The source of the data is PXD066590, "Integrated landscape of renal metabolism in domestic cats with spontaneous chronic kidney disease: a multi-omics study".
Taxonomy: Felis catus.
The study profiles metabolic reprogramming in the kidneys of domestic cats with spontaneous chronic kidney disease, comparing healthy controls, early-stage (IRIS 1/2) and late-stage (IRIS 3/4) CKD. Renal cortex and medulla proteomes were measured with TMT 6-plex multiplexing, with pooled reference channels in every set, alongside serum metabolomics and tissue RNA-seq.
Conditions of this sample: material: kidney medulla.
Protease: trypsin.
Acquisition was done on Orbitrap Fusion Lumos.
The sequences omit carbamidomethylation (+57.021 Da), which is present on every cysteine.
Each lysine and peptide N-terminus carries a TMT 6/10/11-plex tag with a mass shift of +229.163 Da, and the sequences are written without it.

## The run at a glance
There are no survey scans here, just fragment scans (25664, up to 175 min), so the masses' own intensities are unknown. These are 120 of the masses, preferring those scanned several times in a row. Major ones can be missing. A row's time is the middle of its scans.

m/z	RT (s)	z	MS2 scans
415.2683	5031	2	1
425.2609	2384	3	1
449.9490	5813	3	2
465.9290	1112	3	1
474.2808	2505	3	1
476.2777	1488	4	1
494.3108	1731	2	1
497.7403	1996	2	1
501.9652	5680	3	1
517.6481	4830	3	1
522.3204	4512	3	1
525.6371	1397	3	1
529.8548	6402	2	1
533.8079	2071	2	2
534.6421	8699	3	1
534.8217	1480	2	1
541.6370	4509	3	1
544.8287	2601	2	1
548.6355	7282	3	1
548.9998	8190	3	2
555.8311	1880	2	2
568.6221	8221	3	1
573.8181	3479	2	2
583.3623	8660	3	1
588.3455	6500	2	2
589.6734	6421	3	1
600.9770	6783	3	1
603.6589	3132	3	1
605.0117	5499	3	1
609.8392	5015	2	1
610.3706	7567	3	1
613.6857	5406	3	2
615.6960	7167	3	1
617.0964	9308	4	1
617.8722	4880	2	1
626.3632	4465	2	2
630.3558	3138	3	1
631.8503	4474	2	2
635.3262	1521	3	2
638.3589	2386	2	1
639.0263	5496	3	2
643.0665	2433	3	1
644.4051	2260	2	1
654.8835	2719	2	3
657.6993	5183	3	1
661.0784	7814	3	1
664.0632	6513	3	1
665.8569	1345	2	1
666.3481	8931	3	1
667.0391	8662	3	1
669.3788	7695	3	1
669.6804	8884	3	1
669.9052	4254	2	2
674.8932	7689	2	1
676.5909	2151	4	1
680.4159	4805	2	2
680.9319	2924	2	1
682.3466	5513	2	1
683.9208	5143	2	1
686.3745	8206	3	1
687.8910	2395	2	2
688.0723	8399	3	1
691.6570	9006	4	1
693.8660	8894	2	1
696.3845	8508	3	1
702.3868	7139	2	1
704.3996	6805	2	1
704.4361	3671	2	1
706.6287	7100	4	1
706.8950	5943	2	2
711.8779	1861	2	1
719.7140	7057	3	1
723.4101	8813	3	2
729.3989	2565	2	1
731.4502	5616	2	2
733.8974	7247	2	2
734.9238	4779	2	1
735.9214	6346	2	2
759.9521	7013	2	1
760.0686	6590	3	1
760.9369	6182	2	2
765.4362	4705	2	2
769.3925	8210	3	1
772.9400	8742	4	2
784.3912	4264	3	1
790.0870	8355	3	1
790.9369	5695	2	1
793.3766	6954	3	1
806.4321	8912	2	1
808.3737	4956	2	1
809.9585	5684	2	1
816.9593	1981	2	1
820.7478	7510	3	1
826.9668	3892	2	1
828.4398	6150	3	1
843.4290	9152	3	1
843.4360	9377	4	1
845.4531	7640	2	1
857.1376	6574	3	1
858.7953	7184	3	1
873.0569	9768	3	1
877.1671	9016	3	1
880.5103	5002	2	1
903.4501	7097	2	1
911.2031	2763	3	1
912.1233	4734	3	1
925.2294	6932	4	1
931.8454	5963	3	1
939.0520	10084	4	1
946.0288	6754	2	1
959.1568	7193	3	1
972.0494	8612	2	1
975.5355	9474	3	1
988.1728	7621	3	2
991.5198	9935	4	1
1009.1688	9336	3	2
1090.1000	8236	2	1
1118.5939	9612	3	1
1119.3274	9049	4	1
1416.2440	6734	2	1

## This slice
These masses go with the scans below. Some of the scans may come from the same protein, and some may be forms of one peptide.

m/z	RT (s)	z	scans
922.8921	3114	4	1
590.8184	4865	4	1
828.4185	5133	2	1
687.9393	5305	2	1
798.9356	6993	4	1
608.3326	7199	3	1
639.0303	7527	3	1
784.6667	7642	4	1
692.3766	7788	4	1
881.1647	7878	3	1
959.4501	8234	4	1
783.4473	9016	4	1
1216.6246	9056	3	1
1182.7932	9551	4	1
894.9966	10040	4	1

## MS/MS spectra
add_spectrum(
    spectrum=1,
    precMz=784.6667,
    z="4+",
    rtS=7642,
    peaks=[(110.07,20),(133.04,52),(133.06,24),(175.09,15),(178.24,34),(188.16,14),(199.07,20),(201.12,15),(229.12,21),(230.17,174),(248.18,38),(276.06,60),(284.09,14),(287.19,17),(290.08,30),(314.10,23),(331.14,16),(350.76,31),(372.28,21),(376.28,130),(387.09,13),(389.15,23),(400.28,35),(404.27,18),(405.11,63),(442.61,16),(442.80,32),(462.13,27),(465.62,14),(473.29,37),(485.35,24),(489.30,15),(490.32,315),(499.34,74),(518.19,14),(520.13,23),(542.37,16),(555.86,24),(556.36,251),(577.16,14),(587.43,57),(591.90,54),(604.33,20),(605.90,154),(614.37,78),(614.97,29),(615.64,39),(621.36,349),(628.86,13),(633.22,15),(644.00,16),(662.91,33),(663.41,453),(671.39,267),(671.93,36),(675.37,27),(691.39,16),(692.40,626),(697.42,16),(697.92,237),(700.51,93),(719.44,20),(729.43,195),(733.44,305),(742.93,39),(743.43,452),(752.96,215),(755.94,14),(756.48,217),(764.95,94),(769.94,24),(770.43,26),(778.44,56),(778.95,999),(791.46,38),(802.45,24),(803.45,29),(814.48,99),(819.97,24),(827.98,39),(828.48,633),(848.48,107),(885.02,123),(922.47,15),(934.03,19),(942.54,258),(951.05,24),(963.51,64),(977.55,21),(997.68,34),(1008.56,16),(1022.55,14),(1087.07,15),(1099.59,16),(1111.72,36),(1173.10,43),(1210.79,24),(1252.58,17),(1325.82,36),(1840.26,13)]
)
Labelled peaks:
376.28  y1 +K
490.32  y2 +N
621.36  y3 +M
692.40  y4 +A
791.46  y5 +V
848.48  y6 +G
963.51  y7 +D
1252.58  y9 +CE
587.43  b1 +K
700.51  b2 +I
350.76  b2^2+
442.80  b4^2+ +PS
997.68  b5 +L
499.34  b5^2+
1111.72  b6 +N
556.36  b6^2+
1210.79  b7 +V
605.90  b7^2+
1325.82  b8 +D
663.41  b8^2+
743.43  b9^2+ +C
778.95  b10^2+ +A
828.48  b11^2+ +V
885.02  b12^2+ +L
942.54  b13^2+ +D
1022.55  b14^2+ +C
1087.07  b15^2+ +E
1173.10  b17^2+ +DG
473.29  y2-NH3
604.33  y3-NH3
675.37  y4-NH3
769.94  b10-H2O^2+
770.43  b10-NH3^2+
819.97  b11-NH3^2+
201.12  internal SL
229.12  internal LD
276.06  internal DC
290.08  internal CE
331.14  internal CAV
387.09  internal DCE-H2O
389.15  internal LDC
405.11  internal DCE
462.13  internal CEDG
518.19  internal LDCE
520.13  internal DCED
133.04  immonium C(cam)
230.17  intact tag
Candidate peptides:
- KIPSLNVDCAVLDCEDGVAMNK (prob. 99%)
Source protein: Citramalyl-CoA lyase (CLYBL, A0ABI7WN51)

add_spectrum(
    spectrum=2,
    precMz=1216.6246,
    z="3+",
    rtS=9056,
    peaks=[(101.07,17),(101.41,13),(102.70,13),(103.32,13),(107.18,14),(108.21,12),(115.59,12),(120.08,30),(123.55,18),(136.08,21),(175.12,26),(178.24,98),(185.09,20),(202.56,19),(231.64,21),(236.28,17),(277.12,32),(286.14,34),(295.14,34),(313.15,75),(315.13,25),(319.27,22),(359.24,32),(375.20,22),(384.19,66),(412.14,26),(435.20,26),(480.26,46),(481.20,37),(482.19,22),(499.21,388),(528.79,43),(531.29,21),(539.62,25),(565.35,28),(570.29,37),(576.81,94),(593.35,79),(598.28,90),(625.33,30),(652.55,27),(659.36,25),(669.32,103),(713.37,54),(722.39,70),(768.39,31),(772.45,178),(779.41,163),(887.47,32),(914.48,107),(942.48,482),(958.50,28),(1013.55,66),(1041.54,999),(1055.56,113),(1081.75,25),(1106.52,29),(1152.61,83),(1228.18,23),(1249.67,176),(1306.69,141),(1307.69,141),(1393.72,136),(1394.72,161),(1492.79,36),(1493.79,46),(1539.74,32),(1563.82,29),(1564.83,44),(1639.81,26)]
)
Labelled peaks:
175.12  y1 +R
359.24  y3 +AL
659.36  y5 +YH
772.45  y6 +L
887.47  y7 +D
958.50  y8 +A
1055.56  y9 +P
1152.61  y10 +P
576.81  y10^2+
1249.67  y11 +P
625.33  y11^2+
1306.69  y12 +G
1393.72  y13 +S
1492.79  y14 +V
1563.82  y15 +A
480.26  b2 +SY
593.35  b3 +I
722.39  b4 +E
779.41  b5 +G
942.48  b6 +Y
1041.54  b7 +V
1539.74  b12
565.35  a3
914.48  a6
1013.55  a7
185.09  internal PS
277.12  internal FE
286.14  internal ADV
295.14  internal PSQ-H2O
313.15  internal PSQ
315.13  internal QAD
384.19  internal PSQA
499.21  internal PSQAD
598.28  internal PSQADV
101.07  immonium Q
120.08  immonium F
136.08  immonium Y
1307.69  y12 isotope
1394.72  y13 isotope
1493.79  y14 isotope
1564.83  y15 isotope
Candidate peptides:
- SYIEGYVPSQADVAVFEAVSGPPPADLYHALR (prob. 99%)
Source protein: Elongation factor 1-beta (EEF1B2, A0ABI7ZC41)

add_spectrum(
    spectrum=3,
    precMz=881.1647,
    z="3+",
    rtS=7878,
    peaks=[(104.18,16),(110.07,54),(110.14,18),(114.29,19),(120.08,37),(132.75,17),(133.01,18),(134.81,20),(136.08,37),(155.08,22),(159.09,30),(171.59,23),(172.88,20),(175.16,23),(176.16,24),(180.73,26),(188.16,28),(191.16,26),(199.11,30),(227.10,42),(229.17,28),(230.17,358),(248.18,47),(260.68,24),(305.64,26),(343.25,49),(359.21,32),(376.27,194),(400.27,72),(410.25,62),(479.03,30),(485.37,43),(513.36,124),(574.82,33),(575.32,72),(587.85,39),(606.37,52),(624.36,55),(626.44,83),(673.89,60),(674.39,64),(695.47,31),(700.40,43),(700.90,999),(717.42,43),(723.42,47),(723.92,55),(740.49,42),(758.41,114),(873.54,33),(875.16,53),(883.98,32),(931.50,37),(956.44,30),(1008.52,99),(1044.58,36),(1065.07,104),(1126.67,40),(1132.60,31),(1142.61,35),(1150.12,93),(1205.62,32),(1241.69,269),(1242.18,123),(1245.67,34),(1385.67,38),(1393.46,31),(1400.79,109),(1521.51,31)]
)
Labelled peaks:
376.27  y1 +K
606.37  y3 +TE
410.25  y5^2+ +GR
587.85  y8^2+ +ILE
1400.79  y10 +PE
700.90  y10^2+
758.41  y11^2+ +D
1008.52  y17^2+
1065.07  y18^2+ +I
1150.12  y20^2+ +GI
343.25  b1 +I
400.27  b2 +G
513.36  b3 +I
626.44  b4 +I
740.49  b6 +GG
1126.67  b10
1241.69  b11 +D
931.50  y6-NH3
1044.58  y7-NH3
485.37  a3
875.16  precursor-H2O^3+
199.11  internal PE-CO
227.10  internal PE
230.17  intact tag
Candidate peptides:
- IGIIGGTGLDDPEILEGRTEK (prob. 99%)
Source protein: S-methyl-5'-thioadenosine phosphorylase (MTAP, A0ABI7Y5Y3)

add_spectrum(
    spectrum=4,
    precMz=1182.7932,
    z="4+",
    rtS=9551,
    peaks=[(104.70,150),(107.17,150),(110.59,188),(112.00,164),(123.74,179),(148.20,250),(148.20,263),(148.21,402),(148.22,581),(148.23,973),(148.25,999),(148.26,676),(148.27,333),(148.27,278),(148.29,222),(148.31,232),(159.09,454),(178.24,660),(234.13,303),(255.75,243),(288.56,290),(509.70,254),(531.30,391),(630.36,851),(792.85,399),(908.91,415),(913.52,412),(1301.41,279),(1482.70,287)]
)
Labelled peaks: none made
Candidate peptides: unknown

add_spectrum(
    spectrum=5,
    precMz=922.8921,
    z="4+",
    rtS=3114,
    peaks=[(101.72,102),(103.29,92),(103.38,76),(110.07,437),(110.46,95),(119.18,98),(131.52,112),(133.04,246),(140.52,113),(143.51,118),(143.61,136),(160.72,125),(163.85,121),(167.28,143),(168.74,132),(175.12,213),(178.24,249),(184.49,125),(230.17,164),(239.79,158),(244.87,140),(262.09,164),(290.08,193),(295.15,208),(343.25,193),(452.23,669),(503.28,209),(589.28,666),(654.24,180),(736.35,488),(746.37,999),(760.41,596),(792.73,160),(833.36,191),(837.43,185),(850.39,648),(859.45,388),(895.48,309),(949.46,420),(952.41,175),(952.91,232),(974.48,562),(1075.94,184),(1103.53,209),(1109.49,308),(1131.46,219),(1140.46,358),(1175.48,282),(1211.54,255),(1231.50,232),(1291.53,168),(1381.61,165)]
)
Labelled peaks:
175.12  y1 +R
452.23  y4 +GGY
589.28  y5 +H
295.15  y5^2+
736.35  y6 +F
850.39  y7 +N
949.46  y8 +V
1109.49  y9 +C
343.25  b1 +L
503.28  b2 +C
746.37  b4 +QD
859.45  b5 +I
974.48  b6 +D
1103.53  b7 +E
1175.48  b18^2+
833.36  y7-NH3
1131.46  b17-NH3^2+
262.09  internal TC
290.08  internal EC
110.07  immonium H
133.04  immonium C(cam)
230.17  intact tag
Candidate peptides:
- LCQDIDECESGTHQCSEAQTCVNFHGGYR selected as M+1 (prob. 70%)
- LCQDIDECESGTHQ[Deamidated]CSEAQTCVNFHGGYR (prob. 15%)
- none of these (prob. 15%)
Source protein: EGF-like domain-containing protein (EFEMP2, A0ABI7ZMI9)

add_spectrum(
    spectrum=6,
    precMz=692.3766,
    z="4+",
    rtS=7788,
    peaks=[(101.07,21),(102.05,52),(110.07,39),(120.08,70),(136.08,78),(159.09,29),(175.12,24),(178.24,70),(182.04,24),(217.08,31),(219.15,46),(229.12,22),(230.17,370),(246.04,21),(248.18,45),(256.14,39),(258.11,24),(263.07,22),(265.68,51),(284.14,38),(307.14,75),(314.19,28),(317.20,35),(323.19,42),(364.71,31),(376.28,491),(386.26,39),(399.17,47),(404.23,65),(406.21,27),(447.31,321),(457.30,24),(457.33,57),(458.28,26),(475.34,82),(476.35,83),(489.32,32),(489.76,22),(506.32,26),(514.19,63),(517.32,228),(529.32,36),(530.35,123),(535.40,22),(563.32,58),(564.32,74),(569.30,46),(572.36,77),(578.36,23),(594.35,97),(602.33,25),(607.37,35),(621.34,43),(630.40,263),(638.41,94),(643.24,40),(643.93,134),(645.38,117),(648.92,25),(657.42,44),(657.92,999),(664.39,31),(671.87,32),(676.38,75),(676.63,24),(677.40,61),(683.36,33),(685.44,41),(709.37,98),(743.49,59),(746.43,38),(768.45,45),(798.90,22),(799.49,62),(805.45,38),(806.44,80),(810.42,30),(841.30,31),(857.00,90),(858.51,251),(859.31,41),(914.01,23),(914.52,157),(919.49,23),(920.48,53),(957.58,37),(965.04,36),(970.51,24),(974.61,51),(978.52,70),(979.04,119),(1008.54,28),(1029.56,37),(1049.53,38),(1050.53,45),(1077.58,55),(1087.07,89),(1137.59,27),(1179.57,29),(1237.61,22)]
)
Labelled peaks:
376.28  y1 +K
447.31  y2 +A
594.35  y3 +M[Oxidation]
709.37  y4 +D
810.42  y5 +T
317.20  b1 +S
404.23  b2 +S
517.32  b3 +I
630.40  b4 +L
743.49  b5 +L
858.51  b6 +D
957.58  b7 +V
657.92  b8^2+ +K
799.49  b10^2+ +PW
857.00  b11^2+ +D
914.52  b12^2+ +D
979.04  b13^2+ +E
1029.56  b14^2+ +T
1087.07  b15^2+ +D
530.35  y3-CH4SO
645.38  y4-CH4SO
746.43  y5-CH4SO
648.92  b8-H2O^2+
489.32  a3
217.08  internal TD
229.12  internal LD
256.14  internal PW-CO
263.07  internal DM[Oxidation]
284.14  internal PW
399.17  internal PWD
457.33  internal VK
514.19  internal PWDD
572.36  internal DVK
643.24  internal PWDDE
685.44  internal LDVK
102.05  immonium E
159.09  immonium W
230.17  intact tag
Candidate peptides:
- SSILLDVKPWDDETDM[Oxidation]AK (prob. 99%)
Source protein: Elongation factor 1-beta (EEF1B2, A0ABI7ZC41)

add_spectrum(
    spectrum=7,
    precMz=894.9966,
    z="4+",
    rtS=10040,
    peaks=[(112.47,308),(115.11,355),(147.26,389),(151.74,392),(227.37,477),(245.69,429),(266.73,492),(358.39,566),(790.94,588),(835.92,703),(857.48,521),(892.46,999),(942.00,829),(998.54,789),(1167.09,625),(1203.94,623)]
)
Labelled peaks:
835.92  b13^2+
892.46  b14^2+ +L
942.00  b15^2+ +V
998.54  b16^2+ +L
Candidate peptides:
- VNLIGEHTDYNQGLVLPMALELVTVLVGSPR (prob. 60%)
- none of these (prob. 40%)
Source protein: Galactokinase 1 (GALK1, A0ABI8ADJ5), if the peptide is right

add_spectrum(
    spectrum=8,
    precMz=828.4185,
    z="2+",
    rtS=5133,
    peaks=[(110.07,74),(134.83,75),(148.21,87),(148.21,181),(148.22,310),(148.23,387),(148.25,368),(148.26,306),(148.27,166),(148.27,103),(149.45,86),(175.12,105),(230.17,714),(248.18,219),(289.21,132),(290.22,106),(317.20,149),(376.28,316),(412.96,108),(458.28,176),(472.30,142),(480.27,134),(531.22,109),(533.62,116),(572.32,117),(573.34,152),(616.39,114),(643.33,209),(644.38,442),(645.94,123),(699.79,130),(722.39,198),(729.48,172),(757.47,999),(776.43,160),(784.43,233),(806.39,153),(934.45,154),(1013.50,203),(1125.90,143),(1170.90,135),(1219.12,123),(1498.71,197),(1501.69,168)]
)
Labelled peaks:
376.28  y1 +K
722.39  y3 +CW
1013.50  y5 +YQ
317.20  b1 +S
480.27  b2 +Y
643.33  b3 +Y
806.39  b4 +Y
934.45  b5 +Q
289.21  a1
230.17  intact tag
Candidate peptides:
- SYYYQCWK (prob. 99%)
Source protein: MAC-inhibitory protein (A0ABI7Z4G5)

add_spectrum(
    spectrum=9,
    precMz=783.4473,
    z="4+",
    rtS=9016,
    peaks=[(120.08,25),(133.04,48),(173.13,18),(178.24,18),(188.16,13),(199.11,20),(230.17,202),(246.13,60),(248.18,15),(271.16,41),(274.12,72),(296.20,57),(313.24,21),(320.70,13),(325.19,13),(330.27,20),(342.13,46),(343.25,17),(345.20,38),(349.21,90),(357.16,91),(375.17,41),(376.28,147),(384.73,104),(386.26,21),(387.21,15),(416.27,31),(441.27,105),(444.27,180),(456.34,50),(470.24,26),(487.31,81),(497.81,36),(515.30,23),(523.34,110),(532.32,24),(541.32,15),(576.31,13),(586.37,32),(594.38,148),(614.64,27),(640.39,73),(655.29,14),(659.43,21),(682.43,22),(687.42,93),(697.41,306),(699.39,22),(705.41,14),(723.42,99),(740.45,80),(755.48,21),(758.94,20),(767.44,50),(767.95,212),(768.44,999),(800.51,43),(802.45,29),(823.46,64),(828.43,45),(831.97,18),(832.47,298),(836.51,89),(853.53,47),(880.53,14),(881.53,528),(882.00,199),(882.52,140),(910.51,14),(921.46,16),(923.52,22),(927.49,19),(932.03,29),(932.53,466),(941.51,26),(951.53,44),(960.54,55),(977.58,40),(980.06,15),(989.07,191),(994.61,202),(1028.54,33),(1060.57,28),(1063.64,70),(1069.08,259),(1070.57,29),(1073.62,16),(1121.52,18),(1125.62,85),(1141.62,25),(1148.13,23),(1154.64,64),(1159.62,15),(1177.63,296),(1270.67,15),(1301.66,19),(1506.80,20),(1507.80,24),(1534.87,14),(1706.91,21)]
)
Labelled peaks:
376.28  y1 +K
523.34  y2 +F
594.38  y3 +A
723.42  y4 +E
836.51  y5 +I
951.53  y6 +D
1177.63  y8 +PE
767.95  y9^2+ +K
832.47  y10^2+ +E
882.00  y11^2+ +V
932.53  y12^2+ +T
989.07  y13^2+ +I
1069.08  y14^2+ +C
1125.62  y15^2+ +I
345.20  b1 +D
444.27  b2 +V
541.32  b3 +P
640.39  b4 +V
697.41  b5 +G
768.44  b6 +A
881.53  b7 +I
994.61  b8 +I
1154.64  b9 +C
977.58  b14^2+
1148.13  b17^2+ +PED
705.41  y4-H2O
1159.62  y8-H2O
758.94  y9-H2O^2+
823.46  y10-H2O^2+
923.52  y12-H2O^2+
980.06  y13-H2O^2+
1060.57  y14-NH3^2+
416.27  a2
740.45  a6
853.53  a7
246.13  internal IC-CO
274.12  internal IC
296.20  internal VPV
325.19  internal PVGA
342.13  internal PED
357.16  internal CIT-H2O
375.17  internal CIT
387.21  internal IIC
487.31  internal EK
586.37  internal VEK
655.29  internal PEDIEA
687.42  internal TVEK
699.39  internal KPED
120.08  immonium F
133.04  immonium C(cam)
230.17  intact tag
Candidate peptides:
- DVPVGAIICITVEKPEDIEAFK (prob. 99%)
Source protein: Acetyltransferase component of pyruvate dehydrogenase complex (DLAT, A0ABI7ZC99)

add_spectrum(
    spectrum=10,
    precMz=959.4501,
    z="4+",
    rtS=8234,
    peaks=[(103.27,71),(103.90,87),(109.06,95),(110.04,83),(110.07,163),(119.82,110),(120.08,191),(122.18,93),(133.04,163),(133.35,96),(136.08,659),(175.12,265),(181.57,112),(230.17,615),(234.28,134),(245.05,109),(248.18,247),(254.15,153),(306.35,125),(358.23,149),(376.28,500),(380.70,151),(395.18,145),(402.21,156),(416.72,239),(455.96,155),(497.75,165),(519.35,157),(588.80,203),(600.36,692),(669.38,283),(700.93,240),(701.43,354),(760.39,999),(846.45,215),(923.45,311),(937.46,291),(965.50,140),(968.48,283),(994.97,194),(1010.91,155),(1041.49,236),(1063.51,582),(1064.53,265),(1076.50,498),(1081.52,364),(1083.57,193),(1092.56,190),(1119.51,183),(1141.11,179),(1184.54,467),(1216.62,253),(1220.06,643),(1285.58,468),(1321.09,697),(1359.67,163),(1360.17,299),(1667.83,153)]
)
Labelled peaks:
175.12  y1 +R
1041.49  y9
937.46  y13^2+
994.97  y14^2+ +D
1076.50  y15^2+ +Y
1184.54  y17^2+ +TD
1220.06  y18^2+ +A
1285.58  y19^2+ +M
1321.09  y20^2+ +A
600.36  b4
760.39  b5 +C
923.45  b6 +Y
1081.52  b8 +AS
1063.51  b8-H2O
110.07  immonium H
133.04  immonium C(cam)
136.08  immonium Y
230.17  intact tag
Candidate peptides:
- EAGICYASIAMATDYDCWKEHEEAVSVDR (prob. 90%)
Source protein: S-methyl-5'-thioadenosine phosphorylase (MTAP, A0ABI7Y5Y3)

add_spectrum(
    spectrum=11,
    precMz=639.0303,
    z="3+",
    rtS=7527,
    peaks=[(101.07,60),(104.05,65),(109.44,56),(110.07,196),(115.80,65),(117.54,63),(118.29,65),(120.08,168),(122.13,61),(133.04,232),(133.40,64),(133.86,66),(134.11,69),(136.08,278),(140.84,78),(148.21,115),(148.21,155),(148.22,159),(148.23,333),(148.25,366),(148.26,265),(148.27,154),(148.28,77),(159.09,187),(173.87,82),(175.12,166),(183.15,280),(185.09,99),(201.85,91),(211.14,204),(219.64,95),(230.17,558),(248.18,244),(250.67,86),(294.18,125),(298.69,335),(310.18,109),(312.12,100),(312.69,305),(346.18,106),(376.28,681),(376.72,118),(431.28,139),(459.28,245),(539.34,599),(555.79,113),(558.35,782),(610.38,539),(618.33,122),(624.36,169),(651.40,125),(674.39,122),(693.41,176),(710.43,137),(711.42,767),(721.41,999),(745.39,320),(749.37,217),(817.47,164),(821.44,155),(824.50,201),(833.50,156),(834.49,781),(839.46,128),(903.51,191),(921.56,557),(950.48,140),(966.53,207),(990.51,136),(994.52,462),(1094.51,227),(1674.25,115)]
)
Labelled peaks:
376.28  y1 +K
539.34  y2 +Y
610.38  y3 +A
711.42  y4 +T
824.50  y5 +L
921.56  y6 +P
459.28  b3 +TGA
558.35  b4 +V
721.41  b5 +Y
834.49  b6 +L
994.52  b7 +C
693.41  y4-H2O
431.28  a3
966.53  a7
183.15  internal PL-CO
211.14  internal PL
133.04  immonium C(cam)
136.08  immonium Y
230.17  intact tag
Candidate peptides:
- TGAVYLCPLTAYK (prob. 99%)
Source protein: Integrin subunit alpha 3 (ITGA3, A0ABI7Z194)

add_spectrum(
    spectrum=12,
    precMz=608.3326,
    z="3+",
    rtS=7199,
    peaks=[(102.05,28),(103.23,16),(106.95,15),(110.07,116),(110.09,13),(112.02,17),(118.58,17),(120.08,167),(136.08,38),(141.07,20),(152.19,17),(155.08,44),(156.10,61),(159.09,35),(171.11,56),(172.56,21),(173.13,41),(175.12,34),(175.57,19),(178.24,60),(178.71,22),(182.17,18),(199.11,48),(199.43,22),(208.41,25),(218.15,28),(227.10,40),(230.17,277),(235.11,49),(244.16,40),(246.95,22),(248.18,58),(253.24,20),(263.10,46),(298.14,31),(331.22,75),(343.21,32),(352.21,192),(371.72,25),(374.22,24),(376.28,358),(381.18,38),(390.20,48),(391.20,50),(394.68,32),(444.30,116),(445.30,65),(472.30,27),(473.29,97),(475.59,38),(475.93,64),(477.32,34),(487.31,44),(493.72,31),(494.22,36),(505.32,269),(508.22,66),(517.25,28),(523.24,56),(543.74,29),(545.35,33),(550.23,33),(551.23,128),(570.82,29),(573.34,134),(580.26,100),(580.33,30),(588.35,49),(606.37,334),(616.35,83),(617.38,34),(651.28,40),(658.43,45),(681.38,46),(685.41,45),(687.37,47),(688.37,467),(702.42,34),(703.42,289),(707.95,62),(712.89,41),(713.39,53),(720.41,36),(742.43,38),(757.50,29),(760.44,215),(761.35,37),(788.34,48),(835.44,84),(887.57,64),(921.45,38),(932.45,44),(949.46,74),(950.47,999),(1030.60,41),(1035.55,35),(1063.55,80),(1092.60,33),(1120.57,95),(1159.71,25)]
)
Labelled peaks:
376.28  y1 +K
505.32  y2 +E
606.37  y3 +T
703.42  y4 +P
352.21  y4^2+
760.44  y5 +G
331.22  b1 +T
444.30  b2 +L
573.34  b3 +E
688.37  b4 +D
835.44  b5 +F
950.47  b6 +D
1063.55  b7 +L
1120.57  b8 +G
487.31  y2-H2O
244.16  y2-H2O^2+
588.35  y3-H2O
685.41  y4-H2O
343.21  y4-H2O^2+
742.43  y5-H2O
371.72  y5-H2O^2+
932.45  b6-H2O
545.35  a3
1035.55  a7
155.08  internal GP
171.11  internal LG
199.11  internal PT
235.11  internal DF-CO
263.10  internal DF
102.05  immonium E
120.08  immonium F
230.17  intact tag
Candidate peptides:
- TLEDFDLGPTEK (prob. 99%)
Source protein: Citramalyl-CoA lyase (CLYBL, A0ABI7WN51)

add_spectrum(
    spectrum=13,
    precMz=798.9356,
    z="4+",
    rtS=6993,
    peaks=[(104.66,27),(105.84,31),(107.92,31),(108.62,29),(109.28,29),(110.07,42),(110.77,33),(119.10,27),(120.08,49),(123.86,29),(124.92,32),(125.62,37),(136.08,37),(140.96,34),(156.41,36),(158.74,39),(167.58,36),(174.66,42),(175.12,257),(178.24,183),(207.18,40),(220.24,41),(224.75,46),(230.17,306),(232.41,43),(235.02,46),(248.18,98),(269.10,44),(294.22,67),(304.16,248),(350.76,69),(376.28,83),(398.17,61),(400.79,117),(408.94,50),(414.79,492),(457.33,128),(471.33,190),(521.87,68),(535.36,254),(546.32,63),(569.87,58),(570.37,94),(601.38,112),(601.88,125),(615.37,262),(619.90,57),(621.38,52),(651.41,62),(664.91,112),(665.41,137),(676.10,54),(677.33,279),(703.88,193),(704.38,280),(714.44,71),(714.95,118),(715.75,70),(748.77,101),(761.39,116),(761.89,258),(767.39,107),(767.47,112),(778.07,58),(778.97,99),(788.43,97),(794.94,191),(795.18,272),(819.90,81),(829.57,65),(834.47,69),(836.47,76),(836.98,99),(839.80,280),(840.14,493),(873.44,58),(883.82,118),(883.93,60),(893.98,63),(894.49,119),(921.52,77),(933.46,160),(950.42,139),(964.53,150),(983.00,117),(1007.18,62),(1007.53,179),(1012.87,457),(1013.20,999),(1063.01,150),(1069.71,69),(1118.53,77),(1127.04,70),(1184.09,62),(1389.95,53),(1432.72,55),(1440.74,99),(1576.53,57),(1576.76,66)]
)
Labelled peaks:
175.12  y1 +R
304.16  y2 +E
677.33  y5 +MLE
950.42  y8 +GTD
703.88  y10^2+ +KV
761.39  y11^2+ +D
294.22  b1^2+ +K
350.76  b2^2+ +L
414.79  b3^2+ +Q
471.33  b4^2+ +I
1069.71  b5 +Q
535.36  b5^2+
615.37  b6^2+ +C
664.91  b7^2+ +V
714.44  b8^2+ +V
778.97  b9^2+ +E
836.47  b10^2+ +D
893.98  b11^2+ +D
230.17  intact tag
665.41  b7^2+ isotope
704.38  y10^2+ isotope
714.95  b8^2+ isotope
836.98  b10^2+ isotope
Candidate peptides:
- KLQIQCVVEDDKVGTDMLEER (prob. 99%)
Source protein: Elongation factor 1-beta (EEF1B2, A0ABI7ZC41)

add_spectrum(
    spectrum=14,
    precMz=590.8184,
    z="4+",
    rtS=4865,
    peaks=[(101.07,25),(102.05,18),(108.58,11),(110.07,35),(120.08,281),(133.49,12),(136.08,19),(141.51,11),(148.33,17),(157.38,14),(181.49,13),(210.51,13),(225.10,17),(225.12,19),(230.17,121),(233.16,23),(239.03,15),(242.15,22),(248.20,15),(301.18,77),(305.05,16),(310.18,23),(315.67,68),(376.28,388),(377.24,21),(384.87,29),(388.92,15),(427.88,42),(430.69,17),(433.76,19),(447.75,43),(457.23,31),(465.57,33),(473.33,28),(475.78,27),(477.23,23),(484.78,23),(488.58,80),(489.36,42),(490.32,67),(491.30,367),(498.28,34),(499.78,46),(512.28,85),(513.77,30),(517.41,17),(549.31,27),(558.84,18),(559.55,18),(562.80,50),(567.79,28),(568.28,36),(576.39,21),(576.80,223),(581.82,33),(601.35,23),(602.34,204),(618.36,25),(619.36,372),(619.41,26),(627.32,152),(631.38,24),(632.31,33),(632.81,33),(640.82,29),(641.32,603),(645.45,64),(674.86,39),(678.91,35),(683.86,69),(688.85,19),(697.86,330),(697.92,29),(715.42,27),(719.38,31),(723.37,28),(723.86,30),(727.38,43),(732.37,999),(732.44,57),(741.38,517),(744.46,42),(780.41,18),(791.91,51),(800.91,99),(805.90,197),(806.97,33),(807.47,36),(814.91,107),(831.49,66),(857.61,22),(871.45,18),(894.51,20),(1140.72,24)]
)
Labelled peaks:
376.28  y1 +K
491.30  y2 +D
619.36  y3 +Q
310.18  y3^2+
732.44  y4 +L
894.51  b5
447.75  b5^2+
512.28  b6^2+ +E
576.80  b7^2+ +E
384.87  b7^3+
641.32  b8^2+ +E
427.88  b8^3+
697.86  b9^2+ +L
465.57  b9^3+
741.38  b10^2+ +S
814.91  b11^2+ +F
871.45  b12^2+ +L
601.35  y3-H2O
602.34  y3-NH3
301.18  y3-H2O^2+
715.42  y4-NH3
567.79  b7-H2O^2+
568.28  b7-NH3^2+
632.31  b8-H2O^2+
632.81  b8-NH3^2+
688.85  b9-H2O^2+
732.37  b10-H2O^2+
805.90  b11-H2O^2+
242.15  internal LQ
101.07  immonium Q
102.05  immonium E
110.07  immonium H
120.08  immonium F
230.17  intact tag
Candidate peptides:
- LREEHEEELSFLQDK (prob. 99%)
Source protein: Periplakin (PPL, A0ABI7WEE3)

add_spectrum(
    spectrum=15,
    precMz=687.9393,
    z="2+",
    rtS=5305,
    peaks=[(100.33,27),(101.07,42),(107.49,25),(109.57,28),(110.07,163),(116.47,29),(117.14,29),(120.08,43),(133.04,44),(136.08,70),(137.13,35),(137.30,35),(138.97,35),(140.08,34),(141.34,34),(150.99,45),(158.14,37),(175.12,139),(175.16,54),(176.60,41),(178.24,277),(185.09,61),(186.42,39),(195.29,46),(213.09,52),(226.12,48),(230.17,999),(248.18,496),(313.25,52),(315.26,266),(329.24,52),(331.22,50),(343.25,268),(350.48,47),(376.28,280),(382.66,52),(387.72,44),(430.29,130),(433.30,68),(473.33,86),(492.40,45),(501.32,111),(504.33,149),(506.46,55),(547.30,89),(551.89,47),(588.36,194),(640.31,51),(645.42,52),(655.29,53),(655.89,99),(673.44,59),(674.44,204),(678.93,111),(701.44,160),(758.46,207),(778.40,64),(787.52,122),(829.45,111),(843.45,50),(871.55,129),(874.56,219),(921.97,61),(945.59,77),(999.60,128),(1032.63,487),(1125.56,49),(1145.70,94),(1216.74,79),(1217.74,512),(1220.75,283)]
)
Labelled peaks:
376.28  y1 +K
504.33  y2 +Q
674.44  y4 +GL
787.52  y5 +L
874.56  y6 +S
945.59  y7 +A
1032.63  y8 +S
343.25  b1 +I
430.29  b2 +S
501.32  b3 +A
588.36  b4 +S
701.44  b5 +L
758.46  b6 +G
871.55  b7 +L
999.60  b8 +Q
315.26  a1
473.33  a3
673.44  a5
678.93  precursor-H2O^2+
101.07  immonium Q
230.17  intact tag
Candidate peptides:
- ISASLGLQK (prob. 99%)
Source protein: MAC-inhibitory protein (A0ABI7Z4G5)

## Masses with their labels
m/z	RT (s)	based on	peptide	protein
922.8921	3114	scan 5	LCQDIDECESGTHQCSEAQTCVNFHGGYR selected as M+1 (uncertain)	EFEMP2
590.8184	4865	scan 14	LREEHEEELSFLQDK	PPL
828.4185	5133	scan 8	SYYYQCWK	MAC-inhibitory protein (A0ABI7Z4G5)
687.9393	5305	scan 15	ISASLGLQK	MAC-inhibitory protein (A0ABI7Z4G5)
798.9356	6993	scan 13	KLQIQCVVEDDKVGTDMLEER	EEF1B2
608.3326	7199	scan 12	TLEDFDLGPTEK	CLYBL
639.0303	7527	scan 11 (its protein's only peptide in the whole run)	TGAVYLCPLTAYK	ITGA3 (rests on one peptide)
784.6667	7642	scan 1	KIPSLNVDCAVLDCEDGVAMNK	CLYBL
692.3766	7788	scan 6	SSILLDVKPWDDETDM[Oxidation]AK	EEF1B2
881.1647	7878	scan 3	IGIIGGTGLDDPEILEGRTEK	MTAP
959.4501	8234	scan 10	EAGICYASIAMATDYDCWKEHEEAVSVDR	MTAP
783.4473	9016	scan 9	DVPVGAIICITVEKPEDIEAFK	DLAT
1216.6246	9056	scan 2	SYIEGYVPSQADVAVFEAVSGPPPADLYHALR	EEF1B2
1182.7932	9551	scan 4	no label	-
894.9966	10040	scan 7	VNLIGEHTDYNQGLVLPMALELVTVLVGSPR (uncertain)	GALK1, if the peptide is right

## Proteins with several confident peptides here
- Scans 1 and 12: 2 peptides of Citramalyl-CoA lyase (CLYBL, A0ABI7WN51). These scans cover residues 152-173 and 184-195 of its 431 residues.
- Scans 2, 6 and 13: 3 peptides of Elongation factor 1-beta (EEF1B2, A0ABI7ZC41). These scans cover residues 23-54, 140-157 and 186-206 of its 225 residues.
- Scans 3 and 10: 2 peptides of S-methyl-5'-thioadenosine phosphorylase (MTAP, A0ABI7Y5Y3). These scans cover residues 12-32 and 207-235 of its 283 residues.
- Scans 8 and 15: 2 peptides of MAC-inhibitory protein (A0ABI7Z4G5). These scans cover residues 55-62 and 71-79 of its 118 residues.